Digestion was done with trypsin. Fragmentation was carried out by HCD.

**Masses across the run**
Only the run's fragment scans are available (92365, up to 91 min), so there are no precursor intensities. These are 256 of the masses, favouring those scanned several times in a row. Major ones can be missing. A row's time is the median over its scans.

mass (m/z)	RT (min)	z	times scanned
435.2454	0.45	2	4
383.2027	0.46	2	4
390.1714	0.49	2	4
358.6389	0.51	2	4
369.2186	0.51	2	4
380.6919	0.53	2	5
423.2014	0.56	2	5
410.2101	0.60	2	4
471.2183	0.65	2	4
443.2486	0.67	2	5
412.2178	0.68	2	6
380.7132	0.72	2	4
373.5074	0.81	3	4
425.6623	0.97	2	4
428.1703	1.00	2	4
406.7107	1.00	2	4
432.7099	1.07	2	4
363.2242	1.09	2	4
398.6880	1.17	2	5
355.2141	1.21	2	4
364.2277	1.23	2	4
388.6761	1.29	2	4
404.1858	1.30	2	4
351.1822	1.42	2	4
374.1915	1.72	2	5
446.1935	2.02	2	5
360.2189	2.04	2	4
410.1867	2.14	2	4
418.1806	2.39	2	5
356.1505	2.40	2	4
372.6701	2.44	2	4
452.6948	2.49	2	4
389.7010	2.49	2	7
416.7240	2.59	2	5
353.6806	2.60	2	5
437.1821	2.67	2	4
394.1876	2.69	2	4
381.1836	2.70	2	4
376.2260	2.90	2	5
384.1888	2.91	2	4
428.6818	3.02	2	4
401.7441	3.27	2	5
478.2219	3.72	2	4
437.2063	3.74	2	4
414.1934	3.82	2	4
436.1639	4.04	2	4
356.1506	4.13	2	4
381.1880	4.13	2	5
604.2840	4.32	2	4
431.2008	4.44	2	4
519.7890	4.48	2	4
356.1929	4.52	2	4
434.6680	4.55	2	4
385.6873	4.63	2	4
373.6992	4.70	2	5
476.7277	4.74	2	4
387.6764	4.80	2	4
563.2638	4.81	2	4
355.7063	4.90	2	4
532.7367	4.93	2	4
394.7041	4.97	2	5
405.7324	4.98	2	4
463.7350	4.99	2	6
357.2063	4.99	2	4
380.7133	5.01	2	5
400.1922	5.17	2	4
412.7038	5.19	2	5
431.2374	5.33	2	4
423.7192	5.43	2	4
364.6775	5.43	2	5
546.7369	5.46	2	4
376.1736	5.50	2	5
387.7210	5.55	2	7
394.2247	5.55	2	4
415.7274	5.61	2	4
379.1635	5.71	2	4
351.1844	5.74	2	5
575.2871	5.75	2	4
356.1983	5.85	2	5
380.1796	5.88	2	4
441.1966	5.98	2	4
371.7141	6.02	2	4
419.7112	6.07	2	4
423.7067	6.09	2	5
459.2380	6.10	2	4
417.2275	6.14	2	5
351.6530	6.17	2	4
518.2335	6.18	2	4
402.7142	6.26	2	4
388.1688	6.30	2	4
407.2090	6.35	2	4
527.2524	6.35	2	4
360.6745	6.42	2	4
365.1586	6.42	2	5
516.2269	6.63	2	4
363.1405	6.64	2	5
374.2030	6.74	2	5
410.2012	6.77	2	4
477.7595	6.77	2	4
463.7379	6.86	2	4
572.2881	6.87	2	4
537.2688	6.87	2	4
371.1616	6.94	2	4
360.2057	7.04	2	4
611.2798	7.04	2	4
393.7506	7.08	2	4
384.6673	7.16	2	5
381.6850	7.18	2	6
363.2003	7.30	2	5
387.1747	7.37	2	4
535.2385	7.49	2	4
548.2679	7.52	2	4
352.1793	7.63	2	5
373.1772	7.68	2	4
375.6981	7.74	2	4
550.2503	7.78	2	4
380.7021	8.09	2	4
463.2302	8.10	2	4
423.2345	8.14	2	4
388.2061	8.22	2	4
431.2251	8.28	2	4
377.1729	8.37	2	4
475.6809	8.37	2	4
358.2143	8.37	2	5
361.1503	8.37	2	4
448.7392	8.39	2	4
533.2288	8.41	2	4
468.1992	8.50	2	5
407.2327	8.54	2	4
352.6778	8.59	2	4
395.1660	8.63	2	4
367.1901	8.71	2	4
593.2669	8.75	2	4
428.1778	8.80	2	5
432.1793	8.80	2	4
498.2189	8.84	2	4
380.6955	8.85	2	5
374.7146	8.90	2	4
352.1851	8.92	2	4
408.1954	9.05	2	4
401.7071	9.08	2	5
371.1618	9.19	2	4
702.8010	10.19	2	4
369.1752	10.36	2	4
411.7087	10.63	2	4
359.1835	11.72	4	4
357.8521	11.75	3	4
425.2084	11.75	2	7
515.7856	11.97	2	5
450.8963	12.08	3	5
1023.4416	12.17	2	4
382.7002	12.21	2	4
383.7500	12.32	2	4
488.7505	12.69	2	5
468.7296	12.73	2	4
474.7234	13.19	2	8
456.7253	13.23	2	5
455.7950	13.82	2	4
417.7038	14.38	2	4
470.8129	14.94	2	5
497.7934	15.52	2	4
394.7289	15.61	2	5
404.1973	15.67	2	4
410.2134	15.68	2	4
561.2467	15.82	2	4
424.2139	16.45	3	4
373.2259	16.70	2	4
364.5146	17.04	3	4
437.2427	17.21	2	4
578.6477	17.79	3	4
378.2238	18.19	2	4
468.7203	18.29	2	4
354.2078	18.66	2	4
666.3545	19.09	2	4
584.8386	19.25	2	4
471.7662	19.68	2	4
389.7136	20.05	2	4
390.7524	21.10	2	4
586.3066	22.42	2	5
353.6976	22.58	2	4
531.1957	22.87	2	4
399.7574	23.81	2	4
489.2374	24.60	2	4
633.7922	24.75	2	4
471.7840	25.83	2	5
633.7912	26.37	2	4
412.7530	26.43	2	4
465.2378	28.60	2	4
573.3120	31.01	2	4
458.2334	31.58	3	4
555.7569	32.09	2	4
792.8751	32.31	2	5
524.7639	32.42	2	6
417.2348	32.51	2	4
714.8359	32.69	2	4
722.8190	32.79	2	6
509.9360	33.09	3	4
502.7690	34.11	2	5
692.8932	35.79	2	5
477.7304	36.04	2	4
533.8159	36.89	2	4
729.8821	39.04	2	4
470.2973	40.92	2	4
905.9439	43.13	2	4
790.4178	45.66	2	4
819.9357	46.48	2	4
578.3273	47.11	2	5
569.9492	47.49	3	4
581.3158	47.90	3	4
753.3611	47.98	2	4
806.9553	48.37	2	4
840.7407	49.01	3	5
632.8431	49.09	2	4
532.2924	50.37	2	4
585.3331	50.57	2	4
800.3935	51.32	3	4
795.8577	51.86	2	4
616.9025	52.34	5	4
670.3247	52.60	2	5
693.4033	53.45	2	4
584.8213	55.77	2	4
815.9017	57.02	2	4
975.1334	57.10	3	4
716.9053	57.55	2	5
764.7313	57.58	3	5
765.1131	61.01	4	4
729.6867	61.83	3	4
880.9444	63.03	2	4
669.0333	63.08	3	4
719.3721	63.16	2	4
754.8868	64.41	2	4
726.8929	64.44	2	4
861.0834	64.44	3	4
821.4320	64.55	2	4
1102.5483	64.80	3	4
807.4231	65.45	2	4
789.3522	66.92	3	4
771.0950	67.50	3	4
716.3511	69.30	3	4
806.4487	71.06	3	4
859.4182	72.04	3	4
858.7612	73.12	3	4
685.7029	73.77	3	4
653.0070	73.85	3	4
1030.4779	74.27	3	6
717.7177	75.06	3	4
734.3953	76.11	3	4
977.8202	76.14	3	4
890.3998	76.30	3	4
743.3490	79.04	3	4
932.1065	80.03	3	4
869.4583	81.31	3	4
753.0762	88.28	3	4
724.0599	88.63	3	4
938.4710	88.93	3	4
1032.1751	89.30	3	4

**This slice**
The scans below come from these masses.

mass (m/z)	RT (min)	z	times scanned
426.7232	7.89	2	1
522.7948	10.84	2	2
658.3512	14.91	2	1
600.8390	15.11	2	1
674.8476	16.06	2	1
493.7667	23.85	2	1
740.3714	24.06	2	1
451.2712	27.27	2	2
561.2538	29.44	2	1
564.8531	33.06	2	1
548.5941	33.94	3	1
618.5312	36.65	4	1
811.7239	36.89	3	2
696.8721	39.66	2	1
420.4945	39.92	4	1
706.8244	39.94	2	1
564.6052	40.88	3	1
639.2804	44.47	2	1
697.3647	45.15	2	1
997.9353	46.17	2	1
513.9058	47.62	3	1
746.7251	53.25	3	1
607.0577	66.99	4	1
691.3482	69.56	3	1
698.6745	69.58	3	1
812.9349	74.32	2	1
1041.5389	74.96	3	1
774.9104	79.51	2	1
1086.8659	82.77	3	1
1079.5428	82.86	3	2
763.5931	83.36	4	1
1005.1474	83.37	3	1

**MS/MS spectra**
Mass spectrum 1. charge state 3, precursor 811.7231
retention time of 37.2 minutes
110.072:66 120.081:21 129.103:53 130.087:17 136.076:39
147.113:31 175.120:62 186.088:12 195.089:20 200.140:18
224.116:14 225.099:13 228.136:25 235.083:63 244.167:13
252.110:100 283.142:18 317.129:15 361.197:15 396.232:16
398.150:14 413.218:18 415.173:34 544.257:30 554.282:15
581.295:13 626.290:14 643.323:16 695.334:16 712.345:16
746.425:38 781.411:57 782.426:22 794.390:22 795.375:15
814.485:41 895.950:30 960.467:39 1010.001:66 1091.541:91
Interpreted peaks: 110.072 -> imm. H; 136.076 -> imm. Y; 175.120 -> y1; 200.140 -> IN-CO internal; 224.116 -> a2; 228.136 -> IN internal; 235.083 -> b2-NH3; 252.110 -> b2; 398.150 -> b3-NH3; 415.173 -> b3; 781.411 -> y13++; 895.950 -> y16++; 960.467 -> y17++; 1010.001 -> y18++; 1091.541 -> y19++
First choice: NHYVEGGDAGNRENYINELIR
Confidence: probable
Alternative assignments: n/a

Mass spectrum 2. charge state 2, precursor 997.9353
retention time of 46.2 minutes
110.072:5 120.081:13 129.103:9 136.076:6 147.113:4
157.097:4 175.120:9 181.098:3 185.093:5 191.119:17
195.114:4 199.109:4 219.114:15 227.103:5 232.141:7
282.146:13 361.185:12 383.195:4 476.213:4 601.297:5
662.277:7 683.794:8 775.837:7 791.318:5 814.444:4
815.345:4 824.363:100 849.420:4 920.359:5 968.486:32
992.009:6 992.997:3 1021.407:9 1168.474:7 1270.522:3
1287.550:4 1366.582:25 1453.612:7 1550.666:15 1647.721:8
Interpreted peaks: 120.081 -> imm. F; 157.097 -> PS-CO internal; 175.120 -> y1; 181.098 -> PT-H2O internal; 185.093 -> PS internal; 191.119 -> a2; 195.114 -> PP internal; 199.109 -> PT internal; 219.114 -> b2; 227.103 -> EP internal; 232.141 -> y2; 282.146 -> PPS internal; 361.185 -> y3; 383.195 -> PSPT internal; 476.213 -> y4; 662.277 -> y6; 683.794 -> y12++; 775.837 -> y14++; 791.318 -> y7; 824.363 -> y15++; 920.359 -> y8; 1021.407 -> y9; 1168.474 -> y10; 1366.582 -> y12; 1453.612 -> y13; 1550.666 -> y14; 1647.721 -> y15
First choice: AFEPPSPTFTEEGEDEGR
Confidence: confident
Alternative assignments: n/a

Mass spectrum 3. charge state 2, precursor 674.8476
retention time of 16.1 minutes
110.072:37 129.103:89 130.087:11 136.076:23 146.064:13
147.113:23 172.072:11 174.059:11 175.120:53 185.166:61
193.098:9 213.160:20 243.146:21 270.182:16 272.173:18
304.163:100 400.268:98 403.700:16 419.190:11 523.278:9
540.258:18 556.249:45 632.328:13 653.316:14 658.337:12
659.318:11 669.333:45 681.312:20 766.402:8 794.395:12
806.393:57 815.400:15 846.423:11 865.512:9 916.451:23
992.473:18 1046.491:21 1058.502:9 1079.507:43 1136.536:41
Interpreted peaks: 129.103 -> y1-H2O; 130.087 -> y1-NH3; 136.076 -> imm. Y; 147.113 -> y1; 185.166 -> a2; 213.160 -> b2; 270.182 -> b3; 400.268 -> y3; 540.258 -> y9++; 815.400 -> y7; 916.451 -> y8; 1046.491 -> b10; 1079.507 -> y9; 1136.536 -> y10
First choice: VIGYTGNEDPRK
Confidence: confident
Alternative assignments: n/a

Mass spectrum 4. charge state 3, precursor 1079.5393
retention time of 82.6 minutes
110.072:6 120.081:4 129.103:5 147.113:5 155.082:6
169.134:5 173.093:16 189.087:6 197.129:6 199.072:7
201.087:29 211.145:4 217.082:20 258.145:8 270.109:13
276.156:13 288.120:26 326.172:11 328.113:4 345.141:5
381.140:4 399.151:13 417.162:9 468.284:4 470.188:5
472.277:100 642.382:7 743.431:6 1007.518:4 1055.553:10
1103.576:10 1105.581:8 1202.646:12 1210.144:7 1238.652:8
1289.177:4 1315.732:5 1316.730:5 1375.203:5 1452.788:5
Interpreted peaks: 110.072 -> imm. H; 129.103 -> y1-H2O; 147.113 -> y1; 155.082 -> GP internal; 169.134 -> PV-CO internal; 173.093 -> a2; 189.087 -> ES-CO internal; 197.129 -> PV internal; 199.072 -> ES-H2O internal; 201.087 -> b2; 211.145 -> PL internal; 217.082 -> ES internal; 258.145 -> y2-H2O; 270.109 -> b3-H2O; 276.156 -> y2; 288.120 -> b3; 326.172 -> PVE internal; 345.141 -> SEAG internal; 399.151 -> b4-H2O; 417.162 -> b4; 470.188 -> b5-H2O; 472.277 -> y4; 642.382 -> y6; 743.431 -> y7; 1055.553 -> y19++; 1103.576 -> y10; 1202.646 -> y11; 1210.144 -> y22++; 1238.652 -> y23++; 1289.177 -> y24++; 1315.732 -> y12; 1316.730 -> y12 iso1; 1375.203 -> y26++; 1452.788 -> y13
First choice: AESEAGDTGPLVTEADIQHIVSSWTGIPVEK
Confidence: confident
Alternative assignments: n/a

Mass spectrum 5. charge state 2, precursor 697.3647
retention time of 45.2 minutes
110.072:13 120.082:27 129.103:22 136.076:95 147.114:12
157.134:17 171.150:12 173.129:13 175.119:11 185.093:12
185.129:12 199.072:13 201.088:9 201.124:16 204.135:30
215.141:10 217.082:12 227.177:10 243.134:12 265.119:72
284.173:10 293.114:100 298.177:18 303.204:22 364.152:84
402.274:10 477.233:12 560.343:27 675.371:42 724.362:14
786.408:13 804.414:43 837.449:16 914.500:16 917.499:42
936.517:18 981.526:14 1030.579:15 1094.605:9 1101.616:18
Interpreted peaks: 129.103 -> y1-H2O; 136.076 -> imm. Y; 147.114 -> y1; 157.134 -> AL-CO internal; 173.129 -> TV-CO internal; 185.129 -> AL internal; 201.088 -> EA internal; 201.124 -> TV internal; 204.135 -> y2; 215.141 -> LE-CO internal; 227.177 -> LL internal; 243.134 -> LE internal; 265.119 -> a2; 293.114 -> b2; 303.204 -> y3; 364.152 -> b3; 402.274 -> y4; 477.233 -> b4; 560.343 -> y6; 675.371 -> y7; 786.408 -> y8-H2O; 804.414 -> y8; 917.499 -> y9; 1030.579 -> y10; 1101.616 -> y11
First choice: YEALLEN(+0.98)GTVVGK
Confidence: confident
Alternative assignments: n/a

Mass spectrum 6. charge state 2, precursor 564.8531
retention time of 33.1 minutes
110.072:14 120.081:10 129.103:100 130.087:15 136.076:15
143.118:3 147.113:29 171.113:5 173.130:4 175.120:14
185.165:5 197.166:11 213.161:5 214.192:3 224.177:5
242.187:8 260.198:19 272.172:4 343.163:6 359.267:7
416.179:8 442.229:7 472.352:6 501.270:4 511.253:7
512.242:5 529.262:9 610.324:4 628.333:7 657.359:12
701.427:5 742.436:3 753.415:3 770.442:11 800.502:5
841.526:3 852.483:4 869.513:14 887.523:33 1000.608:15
Interpreted peaks: 129.103 -> y1-H2O; 130.087 -> y1-NH3; 147.113 -> y1; 185.165 -> LV-CO internal; 213.161 -> LV internal; 214.192 -> a2; 224.177 -> b2-H2O; 242.187 -> b2; 260.198 -> y2; 343.163 -> NDL internal; 359.267 -> y3; 416.179 -> SVND internal; 442.229 -> VNDL internal; 472.352 -> y4; 657.359 -> b6; 701.427 -> y6; 753.415 -> b7-NH3; 770.442 -> b7; 852.483 -> b8-NH3; 869.513 -> b8; 887.523 -> y8; 1000.608 -> y9
First choice: KLSVNDLVIK
Confidence: confident
Alternative assignments: n/a

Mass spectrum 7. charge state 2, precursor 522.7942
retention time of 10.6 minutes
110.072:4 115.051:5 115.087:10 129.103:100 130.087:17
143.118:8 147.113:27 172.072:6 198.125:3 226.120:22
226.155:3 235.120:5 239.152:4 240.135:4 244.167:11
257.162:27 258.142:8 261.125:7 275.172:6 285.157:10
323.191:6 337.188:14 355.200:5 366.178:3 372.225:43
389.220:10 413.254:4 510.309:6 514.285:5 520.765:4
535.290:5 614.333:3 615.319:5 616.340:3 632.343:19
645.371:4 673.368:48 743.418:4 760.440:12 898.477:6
Interpreted peaks: 115.051 -> b2; 129.103 -> y1-H2O; 130.087 -> y1-NH3; 147.113 -> y1; 172.072 -> b3; 198.125 -> b5-H2O++; 226.120 -> PQ internal; 226.155 -> KP internal; 257.162 -> y2-H2O; 261.125 -> PY internal; 275.172 -> y2; 285.157 -> b4; 337.188 -> b7++; 355.200 -> y3-NH3; 372.225 -> y3; 389.220 -> KPY internal; 413.254 -> b5; 510.309 -> b6; 514.285 -> prec-NH3++; 535.290 -> y4; 615.319 -> y5-NH3; 632.343 -> y5; 645.371 -> a7; 673.368 -> b7; 743.418 -> y6-NH3; 760.440 -> y6; 898.477 -> b9
First choice: GGGIKPYPQK
Confidence: confident
Alternative assignments: n/a

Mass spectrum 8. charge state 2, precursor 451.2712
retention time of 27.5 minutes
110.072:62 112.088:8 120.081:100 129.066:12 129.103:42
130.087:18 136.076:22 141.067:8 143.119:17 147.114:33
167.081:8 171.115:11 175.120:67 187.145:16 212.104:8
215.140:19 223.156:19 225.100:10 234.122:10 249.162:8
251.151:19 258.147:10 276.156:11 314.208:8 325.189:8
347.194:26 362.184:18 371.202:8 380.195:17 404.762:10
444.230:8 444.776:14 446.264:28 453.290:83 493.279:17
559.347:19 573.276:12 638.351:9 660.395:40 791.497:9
Interpreted peaks: 129.066 -> b2; 129.103 -> y1-H2O; 130.087 -> y1-NH3; 147.114 -> y1; 258.147 -> y2-H2O; 276.156 -> y2; 314.208 -> TIV internal; 325.189 -> b4-H2O; 347.194 -> y3; 446.264 -> y4; 559.347 -> y5; 660.395 -> y6
First choice: AGLTIVAEK
Confidence: confident
Alternative assignments: n/a

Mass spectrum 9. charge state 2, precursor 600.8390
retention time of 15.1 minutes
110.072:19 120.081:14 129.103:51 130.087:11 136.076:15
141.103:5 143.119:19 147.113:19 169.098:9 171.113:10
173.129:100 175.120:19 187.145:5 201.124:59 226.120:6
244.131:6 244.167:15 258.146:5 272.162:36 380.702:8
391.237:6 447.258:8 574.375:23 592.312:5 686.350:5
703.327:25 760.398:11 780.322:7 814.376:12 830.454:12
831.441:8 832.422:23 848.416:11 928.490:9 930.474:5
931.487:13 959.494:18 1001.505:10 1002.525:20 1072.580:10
Interpreted peaks: 175.120 -> y1; 830.454 -> y10; 959.494 -> y11; 1072.580 -> y12
First choice: KLEGGGVASGGLR
Confidence: probable
Alternative assignments: n/a

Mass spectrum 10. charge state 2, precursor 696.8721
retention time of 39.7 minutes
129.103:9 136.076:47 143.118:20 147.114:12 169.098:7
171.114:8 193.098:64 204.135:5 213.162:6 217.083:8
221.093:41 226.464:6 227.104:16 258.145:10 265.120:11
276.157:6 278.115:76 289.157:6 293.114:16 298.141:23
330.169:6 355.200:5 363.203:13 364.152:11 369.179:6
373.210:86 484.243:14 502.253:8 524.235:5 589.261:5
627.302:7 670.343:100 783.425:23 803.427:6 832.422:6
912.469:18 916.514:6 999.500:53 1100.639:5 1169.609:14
Compared with scan 5, this peptide measures about 0.99 Da lighter. The peaks in common include that scan's b2, b3, y1 and y2. Moved by the same mass: that scan's y8 to 803.427, y9 to 916.514, y11 to 1100.639.
Interpreted peaks: 129.103 -> y1-H2O; 136.076 -> imm. Y; 147.114 -> y1; 204.135 -> y2; 265.120 -> a2; 293.114 -> b2; 364.152 -> b3; 803.427 -> y8; 916.514 -> y9; 1100.639 -> y11
First choice: YEALLENGTVVGK
Confidence: probable
Alternative assignments: n/a
Probably co-isolated: GYGLSELPAEPEK/2 at m/z 695.35, with 221.093 -> b2; 276.157 -> y2; 278.115 -> b3; 373.210 -> y3; 502.253 -> y4; 670.343 -> y6; 783.425 -> y7; 912.469 -> y8; 999.500 -> y9; 1169.609 -> y11

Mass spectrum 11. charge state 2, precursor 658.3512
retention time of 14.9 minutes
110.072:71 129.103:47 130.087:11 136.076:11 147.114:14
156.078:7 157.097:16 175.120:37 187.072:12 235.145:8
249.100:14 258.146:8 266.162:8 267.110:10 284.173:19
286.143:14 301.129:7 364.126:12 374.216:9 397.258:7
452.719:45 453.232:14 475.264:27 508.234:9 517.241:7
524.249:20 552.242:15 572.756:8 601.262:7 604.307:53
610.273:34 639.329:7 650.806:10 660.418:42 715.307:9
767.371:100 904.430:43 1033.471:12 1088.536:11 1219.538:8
Interpreted peaks: 175.120 -> y1; 604.307 -> y5; 1088.536 -> y9
First choice: KVDQLQDSVQR
Confidence: probable
Alternative assignments: n/a

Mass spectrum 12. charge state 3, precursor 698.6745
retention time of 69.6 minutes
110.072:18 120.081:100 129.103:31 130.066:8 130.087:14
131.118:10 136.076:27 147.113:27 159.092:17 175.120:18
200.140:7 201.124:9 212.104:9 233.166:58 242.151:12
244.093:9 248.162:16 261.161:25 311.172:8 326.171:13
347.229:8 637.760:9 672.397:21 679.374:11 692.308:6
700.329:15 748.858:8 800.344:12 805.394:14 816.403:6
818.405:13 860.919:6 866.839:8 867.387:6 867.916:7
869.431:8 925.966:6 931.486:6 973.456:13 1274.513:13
Interpreted peaks: 159.092 -> imm. W; 175.120 -> y1; 244.093 -> b2; 692.308 -> y11++; 748.858 -> y12++; 805.394 -> y13++; 818.405 -> y7; 860.919 -> y14-NH3++; 869.431 -> y14++; 925.966 -> y15++; 931.486 -> y8
First choice: ENLQILDWELSNEEIAR with a sodium ion in place of a proton (+21.982 Da); the site is not settled
Confidence: probable
Alternative assignments: n/a

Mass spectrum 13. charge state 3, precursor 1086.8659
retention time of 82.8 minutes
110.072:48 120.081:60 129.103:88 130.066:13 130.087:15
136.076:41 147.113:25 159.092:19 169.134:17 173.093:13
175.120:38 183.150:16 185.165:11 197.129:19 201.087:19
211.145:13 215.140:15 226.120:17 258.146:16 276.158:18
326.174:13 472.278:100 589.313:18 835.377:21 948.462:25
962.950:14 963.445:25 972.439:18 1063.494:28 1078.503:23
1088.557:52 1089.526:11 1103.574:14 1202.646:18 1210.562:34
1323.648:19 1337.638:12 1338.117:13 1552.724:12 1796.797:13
Interpreted peaks: 110.072 -> imm. H; 129.103 -> y1-H2O; 130.066 -> y2-NH3++; 130.087 -> y1-NH3; 147.113 -> y1; 159.092 -> imm. W; 169.134 -> PV-CO internal; 173.093 -> a2; 183.150 -> PL-CO internal; 197.129 -> PV internal; 201.087 -> b2; 211.145 -> PL internal; 258.146 -> y2-H2O; 276.158 -> y2; 326.174 -> PVE internal; 472.278 -> y4; 963.445 -> b19-H2O++; 972.439 -> b19++; 1078.503 -> b21++; 1103.574 -> y10; 1202.646 -> y11; 1210.562 -> b13-H2O; 1337.638 -> b26++
First choice: AESEAGDTGPLVTEADIQHIVSSWTGIPVEK, carrying a sodium ion in place of a proton (+21.982 Da) at an undetermined site
Confidence: possible
Alternative assignments: n/a

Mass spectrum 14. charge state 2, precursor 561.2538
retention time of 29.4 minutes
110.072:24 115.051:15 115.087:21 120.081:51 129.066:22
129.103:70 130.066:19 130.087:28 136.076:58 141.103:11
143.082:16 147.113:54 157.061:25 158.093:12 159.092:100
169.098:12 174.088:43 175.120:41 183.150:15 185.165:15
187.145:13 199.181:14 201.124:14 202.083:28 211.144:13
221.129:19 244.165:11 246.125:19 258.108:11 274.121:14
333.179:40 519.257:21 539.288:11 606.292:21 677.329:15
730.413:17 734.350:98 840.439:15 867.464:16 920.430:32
Interpreted peaks: 129.066 -> GA internal; 129.103 -> y1-H2O; 130.087 -> y1-NH3; 147.113 -> y1; 159.092 -> imm. W; 174.088 -> a2; 202.083 -> b2; 246.125 -> SW-CO internal; 274.121 -> SW internal; 333.179 -> y3; 519.257 -> y4; 606.292 -> y5; 677.329 -> y6; 734.350 -> y7; 920.430 -> y8
First choice: NSWGASWGEK
Confidence: confident
Alternative assignments: n/a

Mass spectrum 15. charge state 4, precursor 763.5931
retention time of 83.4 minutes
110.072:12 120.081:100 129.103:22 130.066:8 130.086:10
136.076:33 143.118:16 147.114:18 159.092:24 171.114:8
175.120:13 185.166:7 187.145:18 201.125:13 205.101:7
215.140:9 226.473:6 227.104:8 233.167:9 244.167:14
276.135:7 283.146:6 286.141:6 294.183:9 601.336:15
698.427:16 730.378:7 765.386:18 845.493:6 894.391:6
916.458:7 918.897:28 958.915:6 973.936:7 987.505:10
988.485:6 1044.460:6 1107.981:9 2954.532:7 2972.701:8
Interpreted peaks: 120.081 -> imm. F; 129.103 -> y1-H2O; 130.086 -> y1-NH3; 136.076 -> imm. Y; 143.118 -> IG-CO internal; 147.114 -> y1; 159.092 -> imm. W; 171.114 -> IG internal; 244.167 -> y2; 276.135 -> b3; 286.141 -> DIG internal; 601.336 -> y6; 730.378 -> y7; 916.458 -> y8; 958.915 -> y17++; 987.505 -> y9; 1107.981 -> y21++
First choice: AGFYDIGIGAGLESMTTNPMAWEGSVNPK + a potassium ion in place of a proton (+37.956 Da) (site open)
Confidence: possible
Alternative assignments: n/a

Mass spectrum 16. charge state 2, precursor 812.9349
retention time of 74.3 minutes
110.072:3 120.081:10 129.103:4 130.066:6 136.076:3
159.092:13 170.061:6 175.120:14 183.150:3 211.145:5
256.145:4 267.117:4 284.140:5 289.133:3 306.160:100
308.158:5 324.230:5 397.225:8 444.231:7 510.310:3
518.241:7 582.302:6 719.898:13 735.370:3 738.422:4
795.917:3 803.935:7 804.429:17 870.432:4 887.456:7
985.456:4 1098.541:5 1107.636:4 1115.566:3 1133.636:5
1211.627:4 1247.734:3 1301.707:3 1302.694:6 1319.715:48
Interpreted peaks: 159.092 -> imm. W; 175.120 -> y1; 183.150 -> PL-CO internal; 211.145 -> PL internal; 256.145 -> a2; 284.140 -> b2; 289.133 -> y2-NH3; 306.160 -> y2; 324.230 -> PLL internal; 397.225 -> b3; 444.231 -> y7++; 510.310 -> b4; 518.241 -> y4; 719.898 -> y12++; 738.422 -> b6; 803.935 -> prec-H2O++; 804.429 -> prec-NH3++; 870.432 -> y7-NH3; 887.456 -> y7; 985.456 -> y8-NH3; 1098.541 -> y9-NH3; 1107.636 -> b9; 1115.566 -> y9; 1211.627 -> y10-NH3; 1301.707 -> b11-H2O; 1302.694 -> b11-NH3; 1319.715 -> b11
First choice: WPLLLDNVRPDMR
Confidence: confident
Alternative assignments: n/a

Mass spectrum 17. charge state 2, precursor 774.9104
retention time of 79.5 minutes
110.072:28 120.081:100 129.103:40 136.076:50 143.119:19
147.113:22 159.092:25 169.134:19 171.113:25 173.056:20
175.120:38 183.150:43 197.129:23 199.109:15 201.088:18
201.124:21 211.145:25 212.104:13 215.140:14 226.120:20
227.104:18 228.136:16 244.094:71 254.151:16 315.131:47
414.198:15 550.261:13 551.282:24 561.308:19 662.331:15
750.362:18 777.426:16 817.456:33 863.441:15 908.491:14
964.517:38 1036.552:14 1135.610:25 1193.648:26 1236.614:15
Interpreted peaks: 129.103 -> y1-H2O; 136.076 -> imm. Y; 147.113 -> y1; 159.092 -> imm. W; 173.056 -> b2; 244.094 -> b3; 315.131 -> b4; 414.198 -> b5; 561.308 -> y4; 908.491 -> y7; 1036.552 -> y8; 1135.610 -> y9
First choice: DGAAVVQYLAWLDK
Confidence: confident
Alternative assignments: n/a

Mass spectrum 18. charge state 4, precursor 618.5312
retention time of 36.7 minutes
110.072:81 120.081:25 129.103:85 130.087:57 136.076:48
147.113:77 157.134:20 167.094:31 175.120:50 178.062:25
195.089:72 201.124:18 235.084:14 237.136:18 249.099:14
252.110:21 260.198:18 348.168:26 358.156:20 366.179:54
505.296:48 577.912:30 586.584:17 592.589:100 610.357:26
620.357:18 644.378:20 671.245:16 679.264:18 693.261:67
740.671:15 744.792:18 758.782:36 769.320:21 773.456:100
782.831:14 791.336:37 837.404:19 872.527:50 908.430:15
Interpreted peaks: nothing assigned
First choice: not identified

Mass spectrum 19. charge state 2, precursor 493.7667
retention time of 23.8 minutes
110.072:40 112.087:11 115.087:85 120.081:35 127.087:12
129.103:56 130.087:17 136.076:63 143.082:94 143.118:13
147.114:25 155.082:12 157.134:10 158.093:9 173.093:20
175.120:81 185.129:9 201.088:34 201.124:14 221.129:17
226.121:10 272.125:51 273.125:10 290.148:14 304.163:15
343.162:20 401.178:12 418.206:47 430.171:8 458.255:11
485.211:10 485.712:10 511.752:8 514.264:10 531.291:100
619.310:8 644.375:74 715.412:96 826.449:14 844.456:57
Interpreted peaks: 112.087 -> imm. R-NH3; 115.087 -> a2; 143.082 -> b2; 157.134 -> AL-CO internal; 158.093 -> y1-NH3; 173.093 -> AE-CO internal; 175.120 -> y1; 185.129 -> AL internal; 201.088 -> AE internal; 272.125 -> b3; 290.148 -> y2; 343.162 -> b4; 401.178 -> y3-NH3; 418.206 -> y3; 458.255 -> y8++; 514.264 -> y4-NH3; 531.291 -> y4; 644.375 -> y5; 715.412 -> y6; 826.449 -> y7-H2O; 844.456 -> y7
First choice: AAEALLQDR
Confidence: confident
Alternative assignments: n/a

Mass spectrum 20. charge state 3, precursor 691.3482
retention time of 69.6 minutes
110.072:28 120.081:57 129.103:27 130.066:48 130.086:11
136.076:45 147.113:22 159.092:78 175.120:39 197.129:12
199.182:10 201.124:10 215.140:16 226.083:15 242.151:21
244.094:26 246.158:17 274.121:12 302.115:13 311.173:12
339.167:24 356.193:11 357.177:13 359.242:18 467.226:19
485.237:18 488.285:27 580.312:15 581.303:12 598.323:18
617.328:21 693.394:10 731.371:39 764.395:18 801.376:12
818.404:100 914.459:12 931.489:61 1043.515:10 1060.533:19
Relative to scan 12, this peptide measures about 21.98 Da lighter. Recurring here: that scan's b2, y1, y7 and y8.
Interpreted peaks: 159.092 -> imm. W; 175.120 -> y1; 201.124 -> LS internal; 226.083 -> b2-H2O; 242.151 -> LQ internal; 244.094 -> b2; 246.158 -> y2; 274.121 -> DW-CO internal; 302.115 -> DW internal; 339.167 -> b3-H2O; 356.193 -> NLQ internal; 357.177 -> b3; 359.242 -> y3; 467.226 -> b4-H2O; 485.237 -> b4; 488.285 -> y4; 580.312 -> b5-H2O; 598.323 -> b5; 617.328 -> y5; 693.394 -> b6-H2O; 731.371 -> y6; 801.376 -> y7-NH3; 818.404 -> y7; 914.459 -> y8-NH3; 931.489 -> y8; 1043.515 -> y9-NH3; 1060.533 -> y9
First choice: ENLQILDWELSNEEIAR
Confidence: confident
Alternative assignments: n/a

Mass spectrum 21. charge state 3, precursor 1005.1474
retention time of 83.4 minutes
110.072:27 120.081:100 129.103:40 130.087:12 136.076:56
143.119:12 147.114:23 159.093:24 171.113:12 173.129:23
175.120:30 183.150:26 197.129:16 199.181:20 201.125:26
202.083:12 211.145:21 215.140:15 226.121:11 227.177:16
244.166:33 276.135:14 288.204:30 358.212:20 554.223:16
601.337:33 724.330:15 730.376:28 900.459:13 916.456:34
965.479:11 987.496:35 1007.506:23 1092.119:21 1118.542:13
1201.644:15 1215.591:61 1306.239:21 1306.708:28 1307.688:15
Interpreted peaks: 120.081 -> imm. F; 129.103 -> y1-H2O; 130.087 -> y1-NH3; 136.076 -> imm. Y; 143.119 -> IG-CO internal; 147.114 -> y1; 159.093 -> imm. W; 171.113 -> IG internal; 244.166 -> y2; 276.135 -> b3; 358.212 -> y3; 554.223 -> b5; 601.337 -> y6; 724.330 -> b7; 730.376 -> y7; 916.456 -> y8; 965.479 -> b10; 987.496 -> y9; 1118.542 -> y10; 1215.591 -> y11
First choice: AGFYDIGIGAGLESMTTNPMAWEGSVNPK
Confidence: probable
Alternative assignments: n/a

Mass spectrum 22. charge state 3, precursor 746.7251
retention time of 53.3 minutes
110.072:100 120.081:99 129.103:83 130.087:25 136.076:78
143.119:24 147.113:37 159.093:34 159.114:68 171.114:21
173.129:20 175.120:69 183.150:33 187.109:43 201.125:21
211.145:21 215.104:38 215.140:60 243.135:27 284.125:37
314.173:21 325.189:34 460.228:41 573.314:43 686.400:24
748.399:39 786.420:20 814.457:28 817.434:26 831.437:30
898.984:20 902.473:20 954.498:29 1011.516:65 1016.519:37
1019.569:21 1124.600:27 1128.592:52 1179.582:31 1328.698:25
Interpreted peaks: 110.072 -> imm. H; 159.093 -> imm. W; 175.120 -> y1; 215.140 -> a2; 243.135 -> b2; 314.173 -> b3; 817.434 -> y8; 898.984 -> y19++; 954.498 -> y9; 1011.516 -> y10; 1124.600 -> y11
First choice: ELAQGGSGTLSIIGHSAGGWLAR
Confidence: probable
Alternative assignments: n/a

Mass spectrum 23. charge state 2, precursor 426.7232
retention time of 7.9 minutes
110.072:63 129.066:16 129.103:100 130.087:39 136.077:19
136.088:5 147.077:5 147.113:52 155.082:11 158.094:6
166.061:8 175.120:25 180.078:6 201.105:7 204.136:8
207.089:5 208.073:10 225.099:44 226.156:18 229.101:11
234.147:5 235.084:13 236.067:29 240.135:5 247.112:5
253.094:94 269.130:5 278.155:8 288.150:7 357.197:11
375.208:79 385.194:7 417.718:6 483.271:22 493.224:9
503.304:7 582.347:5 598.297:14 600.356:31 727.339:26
Interpreted peaks: 110.072 -> imm. H; 129.103 -> y1-H2O; 130.087 -> y1-NH3; 147.113 -> y1; 201.105 -> PM-CO internal; 225.099 -> a2; 226.156 -> PK internal; 229.101 -> PM internal; 235.084 -> b2-H2O; 253.094 -> b2; 278.155 -> y2; 288.150 -> b5++; 357.197 -> y3-H2O; 375.208 -> y3; 417.718 -> prec-H2O++; 503.304 -> y4; 600.356 -> y5
First choice: DHPKPMK
Confidence: confident
Alternative assignments: n/a

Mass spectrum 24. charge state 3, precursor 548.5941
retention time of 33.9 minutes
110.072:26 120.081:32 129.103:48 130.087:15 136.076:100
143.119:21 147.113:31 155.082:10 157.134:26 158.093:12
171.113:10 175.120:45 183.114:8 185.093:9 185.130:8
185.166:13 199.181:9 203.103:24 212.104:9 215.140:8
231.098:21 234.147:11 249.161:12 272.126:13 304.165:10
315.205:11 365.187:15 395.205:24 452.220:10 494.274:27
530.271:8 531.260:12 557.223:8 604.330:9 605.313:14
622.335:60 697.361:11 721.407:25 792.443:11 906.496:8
Interpreted peaks: 136.076 -> imm. Y; 143.119 -> AV-CO internal; 158.093 -> y1-NH3; 171.113 -> AV internal; 175.120 -> y1; 203.103 -> a2; 231.098 -> b2; 395.205 -> y3; 494.274 -> y4; 557.223 -> b6-H2O; 605.313 -> y5-NH3; 622.335 -> y5; 721.407 -> y6; 792.443 -> y7; 906.496 -> y8
First choice: TEATDGYNAVQVGYR
Confidence: confident
Alternative assignments: n/a

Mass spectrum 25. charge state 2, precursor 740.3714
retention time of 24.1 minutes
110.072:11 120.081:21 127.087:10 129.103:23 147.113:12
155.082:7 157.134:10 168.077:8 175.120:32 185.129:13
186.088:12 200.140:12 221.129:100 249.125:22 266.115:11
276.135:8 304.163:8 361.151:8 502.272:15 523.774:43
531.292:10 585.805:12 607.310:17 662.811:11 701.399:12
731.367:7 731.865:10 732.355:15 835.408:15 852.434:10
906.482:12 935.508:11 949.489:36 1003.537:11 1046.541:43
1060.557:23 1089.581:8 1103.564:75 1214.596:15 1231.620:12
Interpreted peaks: nothing assigned
First choice: no peptide assigned

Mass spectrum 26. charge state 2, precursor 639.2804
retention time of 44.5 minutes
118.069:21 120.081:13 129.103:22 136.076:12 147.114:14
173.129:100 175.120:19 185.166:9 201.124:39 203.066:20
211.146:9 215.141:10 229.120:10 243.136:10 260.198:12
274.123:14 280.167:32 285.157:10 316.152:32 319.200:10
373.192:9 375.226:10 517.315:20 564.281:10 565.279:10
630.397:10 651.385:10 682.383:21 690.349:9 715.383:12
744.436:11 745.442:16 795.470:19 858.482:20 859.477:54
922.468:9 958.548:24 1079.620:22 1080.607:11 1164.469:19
Interpreted peaks: 129.103 -> y1-H2O; 147.114 -> y1; 201.124 -> a2; 229.120 -> b2; 260.198 -> y2; 316.152 -> a3; 375.226 -> y3; 690.349 -> y5; 1164.469 -> y9
First choice: IDDEDWEDLK
Confidence: confident
Alternative assignments: n/a

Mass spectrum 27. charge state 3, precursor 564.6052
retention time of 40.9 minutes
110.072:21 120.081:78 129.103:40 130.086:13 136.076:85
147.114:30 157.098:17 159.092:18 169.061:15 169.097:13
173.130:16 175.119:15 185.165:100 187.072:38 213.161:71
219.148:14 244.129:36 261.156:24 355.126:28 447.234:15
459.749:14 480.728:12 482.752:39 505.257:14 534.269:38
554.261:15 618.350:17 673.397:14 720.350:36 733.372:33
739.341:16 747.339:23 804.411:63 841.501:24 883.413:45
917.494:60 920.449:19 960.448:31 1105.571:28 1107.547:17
Interpreted peaks: 110.072 -> imm. H; 120.081 -> imm. F; 129.103 -> y1-H2O; 130.086 -> y1-NH3; 147.114 -> y1; 169.061 -> b2-H2O; 187.072 -> b2; 355.126 -> b4-H2O; 480.728 -> y9++; 554.261 -> y10++; 747.339 -> y6; 960.448 -> y9
First choice: EGGELVFGGVDSNHFK
Confidence: probable
Alternative assignments: n/a

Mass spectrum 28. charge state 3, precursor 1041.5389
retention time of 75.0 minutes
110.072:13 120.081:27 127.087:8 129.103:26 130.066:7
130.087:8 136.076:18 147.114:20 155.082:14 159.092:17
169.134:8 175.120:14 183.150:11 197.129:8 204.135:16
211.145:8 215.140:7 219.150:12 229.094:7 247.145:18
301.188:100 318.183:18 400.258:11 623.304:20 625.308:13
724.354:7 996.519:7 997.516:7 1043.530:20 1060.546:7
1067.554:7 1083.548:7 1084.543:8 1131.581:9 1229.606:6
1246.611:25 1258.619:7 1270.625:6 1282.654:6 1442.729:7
Interpreted peaks: 120.081 -> imm. F; 129.103 -> y1-H2O; 130.087 -> y1-NH3; 136.076 -> imm. Y; 147.114 -> y1; 219.150 -> a2; 247.145 -> b2; 318.183 -> b3; 623.304 -> y5; 724.354 -> y6; 1282.654 -> y23++
First choice: VFALQSDSGTVNRVEQLLNLDVTPYTDK
Confidence: possible
Alternative assignments: n/a
Probably co-isolated: GPLENLADHLADPVNNNAWSYATNFVPGK/3 at m/z 1042.18, with 155.082 -> b2; 204.135 -> y2; 301.188 -> y3; 400.258 -> y4; 996.519 -> y9; 1060.546 -> b10; 1083.548 -> y10; 1131.581 -> b11; 1246.611 -> b12; 1442.729 -> b14

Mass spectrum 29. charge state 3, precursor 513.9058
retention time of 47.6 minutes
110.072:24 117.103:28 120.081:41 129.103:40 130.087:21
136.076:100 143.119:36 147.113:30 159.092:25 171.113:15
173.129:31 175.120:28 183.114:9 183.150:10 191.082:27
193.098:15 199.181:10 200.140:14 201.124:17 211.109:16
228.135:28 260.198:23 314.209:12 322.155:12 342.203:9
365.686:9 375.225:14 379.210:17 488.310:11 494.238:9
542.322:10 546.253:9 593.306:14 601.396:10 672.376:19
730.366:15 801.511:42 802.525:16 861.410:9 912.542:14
Interpreted peaks: 110.072 -> imm. H; 120.081 -> imm. F; 136.076 -> imm. Y; 159.092 -> imm. W; 175.120 -> y1; 322.155 -> a2; 365.686 -> y6++; 379.210 -> y3; 494.238 -> y4; 546.253 -> y9++; 593.306 -> y5; 730.366 -> y6; 861.410 -> y7
First choice: YWVTEMHVDGFR
Confidence: confident
Alternative assignments: n/a
Probably co-isolated: VQSLLIDIK/2 at m/z 514.82, with 147.113 -> y1; 228.135 -> b2; 260.198 -> y2; 375.225 -> y3; 488.310 -> y4; 601.396 -> y5; 801.511 -> y7

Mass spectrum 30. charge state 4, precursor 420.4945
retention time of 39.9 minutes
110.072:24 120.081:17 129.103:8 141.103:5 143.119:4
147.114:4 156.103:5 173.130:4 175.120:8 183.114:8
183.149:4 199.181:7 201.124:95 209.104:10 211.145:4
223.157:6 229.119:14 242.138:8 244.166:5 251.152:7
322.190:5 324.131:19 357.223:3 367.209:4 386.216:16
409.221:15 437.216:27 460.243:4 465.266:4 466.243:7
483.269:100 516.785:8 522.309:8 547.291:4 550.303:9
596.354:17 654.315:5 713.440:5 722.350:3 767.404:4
Interpreted peaks: 110.072 -> imm. H; 129.103 -> y1-H2O; 147.114 -> y1; 244.166 -> y2; 357.223 -> y6++; 713.440 -> y6
First choice: LTVDHSLSIPLMKPK
Confidence: possible
Alternative assignments: n/a

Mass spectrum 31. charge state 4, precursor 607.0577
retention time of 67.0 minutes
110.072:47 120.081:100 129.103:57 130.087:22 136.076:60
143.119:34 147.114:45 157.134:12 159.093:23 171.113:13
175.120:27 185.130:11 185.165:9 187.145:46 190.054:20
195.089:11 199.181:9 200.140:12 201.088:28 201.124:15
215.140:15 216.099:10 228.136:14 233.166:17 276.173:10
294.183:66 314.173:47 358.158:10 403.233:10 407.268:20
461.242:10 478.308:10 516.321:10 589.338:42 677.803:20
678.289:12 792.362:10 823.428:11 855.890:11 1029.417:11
Interpreted peaks: nothing assigned
First choice: no peptide assigned

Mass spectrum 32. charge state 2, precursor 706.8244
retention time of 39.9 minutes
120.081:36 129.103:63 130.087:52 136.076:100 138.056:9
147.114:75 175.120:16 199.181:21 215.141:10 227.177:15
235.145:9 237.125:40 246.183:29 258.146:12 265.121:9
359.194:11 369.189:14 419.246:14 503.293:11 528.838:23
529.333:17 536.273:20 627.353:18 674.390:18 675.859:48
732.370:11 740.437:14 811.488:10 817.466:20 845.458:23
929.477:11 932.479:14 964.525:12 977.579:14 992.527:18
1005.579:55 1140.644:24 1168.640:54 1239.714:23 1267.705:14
Interpreted peaks: nothing assigned
First choice: no confident match

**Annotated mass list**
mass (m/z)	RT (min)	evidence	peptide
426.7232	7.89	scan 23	DHPKPMK
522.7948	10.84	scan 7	GGGIKPYPQK
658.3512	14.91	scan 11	KVDQLQDSVQR
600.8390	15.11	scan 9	KLEGGGVASGGLR
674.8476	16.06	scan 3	VIGYTGNEDPRK
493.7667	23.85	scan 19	AAEALLQDR
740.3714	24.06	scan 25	no label
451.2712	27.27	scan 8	AGLTIVAEK
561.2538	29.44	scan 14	NSWGASWGEK
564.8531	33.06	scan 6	KLSVNDLVIK
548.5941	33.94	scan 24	TEATDGYNAVQVGYR
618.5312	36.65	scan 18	no label
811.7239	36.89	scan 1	NHYVEGGDAGNRENYINELIR
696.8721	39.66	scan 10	YEALLENGTVVGK
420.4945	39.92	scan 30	LTVDHSLSIPLMKPK (only a guess)
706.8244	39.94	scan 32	no label
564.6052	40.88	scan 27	EGGELVFGGVDSNHFK
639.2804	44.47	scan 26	IDDEDWEDLK
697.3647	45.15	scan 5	YEALLEN(+0.98)GTVVGK
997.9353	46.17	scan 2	AFEPPSPTFTEEGEDEGR
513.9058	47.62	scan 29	YWVTEMHVDGFR
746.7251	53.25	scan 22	ELAQGGSGTLSIIGHSAGGWLAR
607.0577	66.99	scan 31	no label
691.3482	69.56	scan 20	ENLQILDWELSNEEIAR
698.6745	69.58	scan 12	ENLQILDWELSNEEIAR plus a sodium ion in place of a proton (+21.982 Da), site not determined
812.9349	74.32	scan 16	WPLLLDNVRPDMR
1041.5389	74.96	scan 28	VFALQSDSGTVNRVEQLLNLDVTPYTDK (uncertain)
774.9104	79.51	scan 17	DGAAVVQYLAWLDK
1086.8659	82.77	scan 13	AESEAGDTGPLVTEADIQHIVSSWTGIPVEK and a sodium ion in place of a proton (+21.982 Da), position not fixed by the fragments (only a guess)
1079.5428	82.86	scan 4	AESEAGDTGPLVTEADIQHIVSSWTGIPVEK
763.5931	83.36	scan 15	AGFYDIGIGAGLESMTTNPMAWEGSVNPK with a potassium ion in place of a proton (+37.956 Da); the site is not settled (only a guess)
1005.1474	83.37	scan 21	AGFYDIGIGAGLESMTTNPMAWEGSVNPK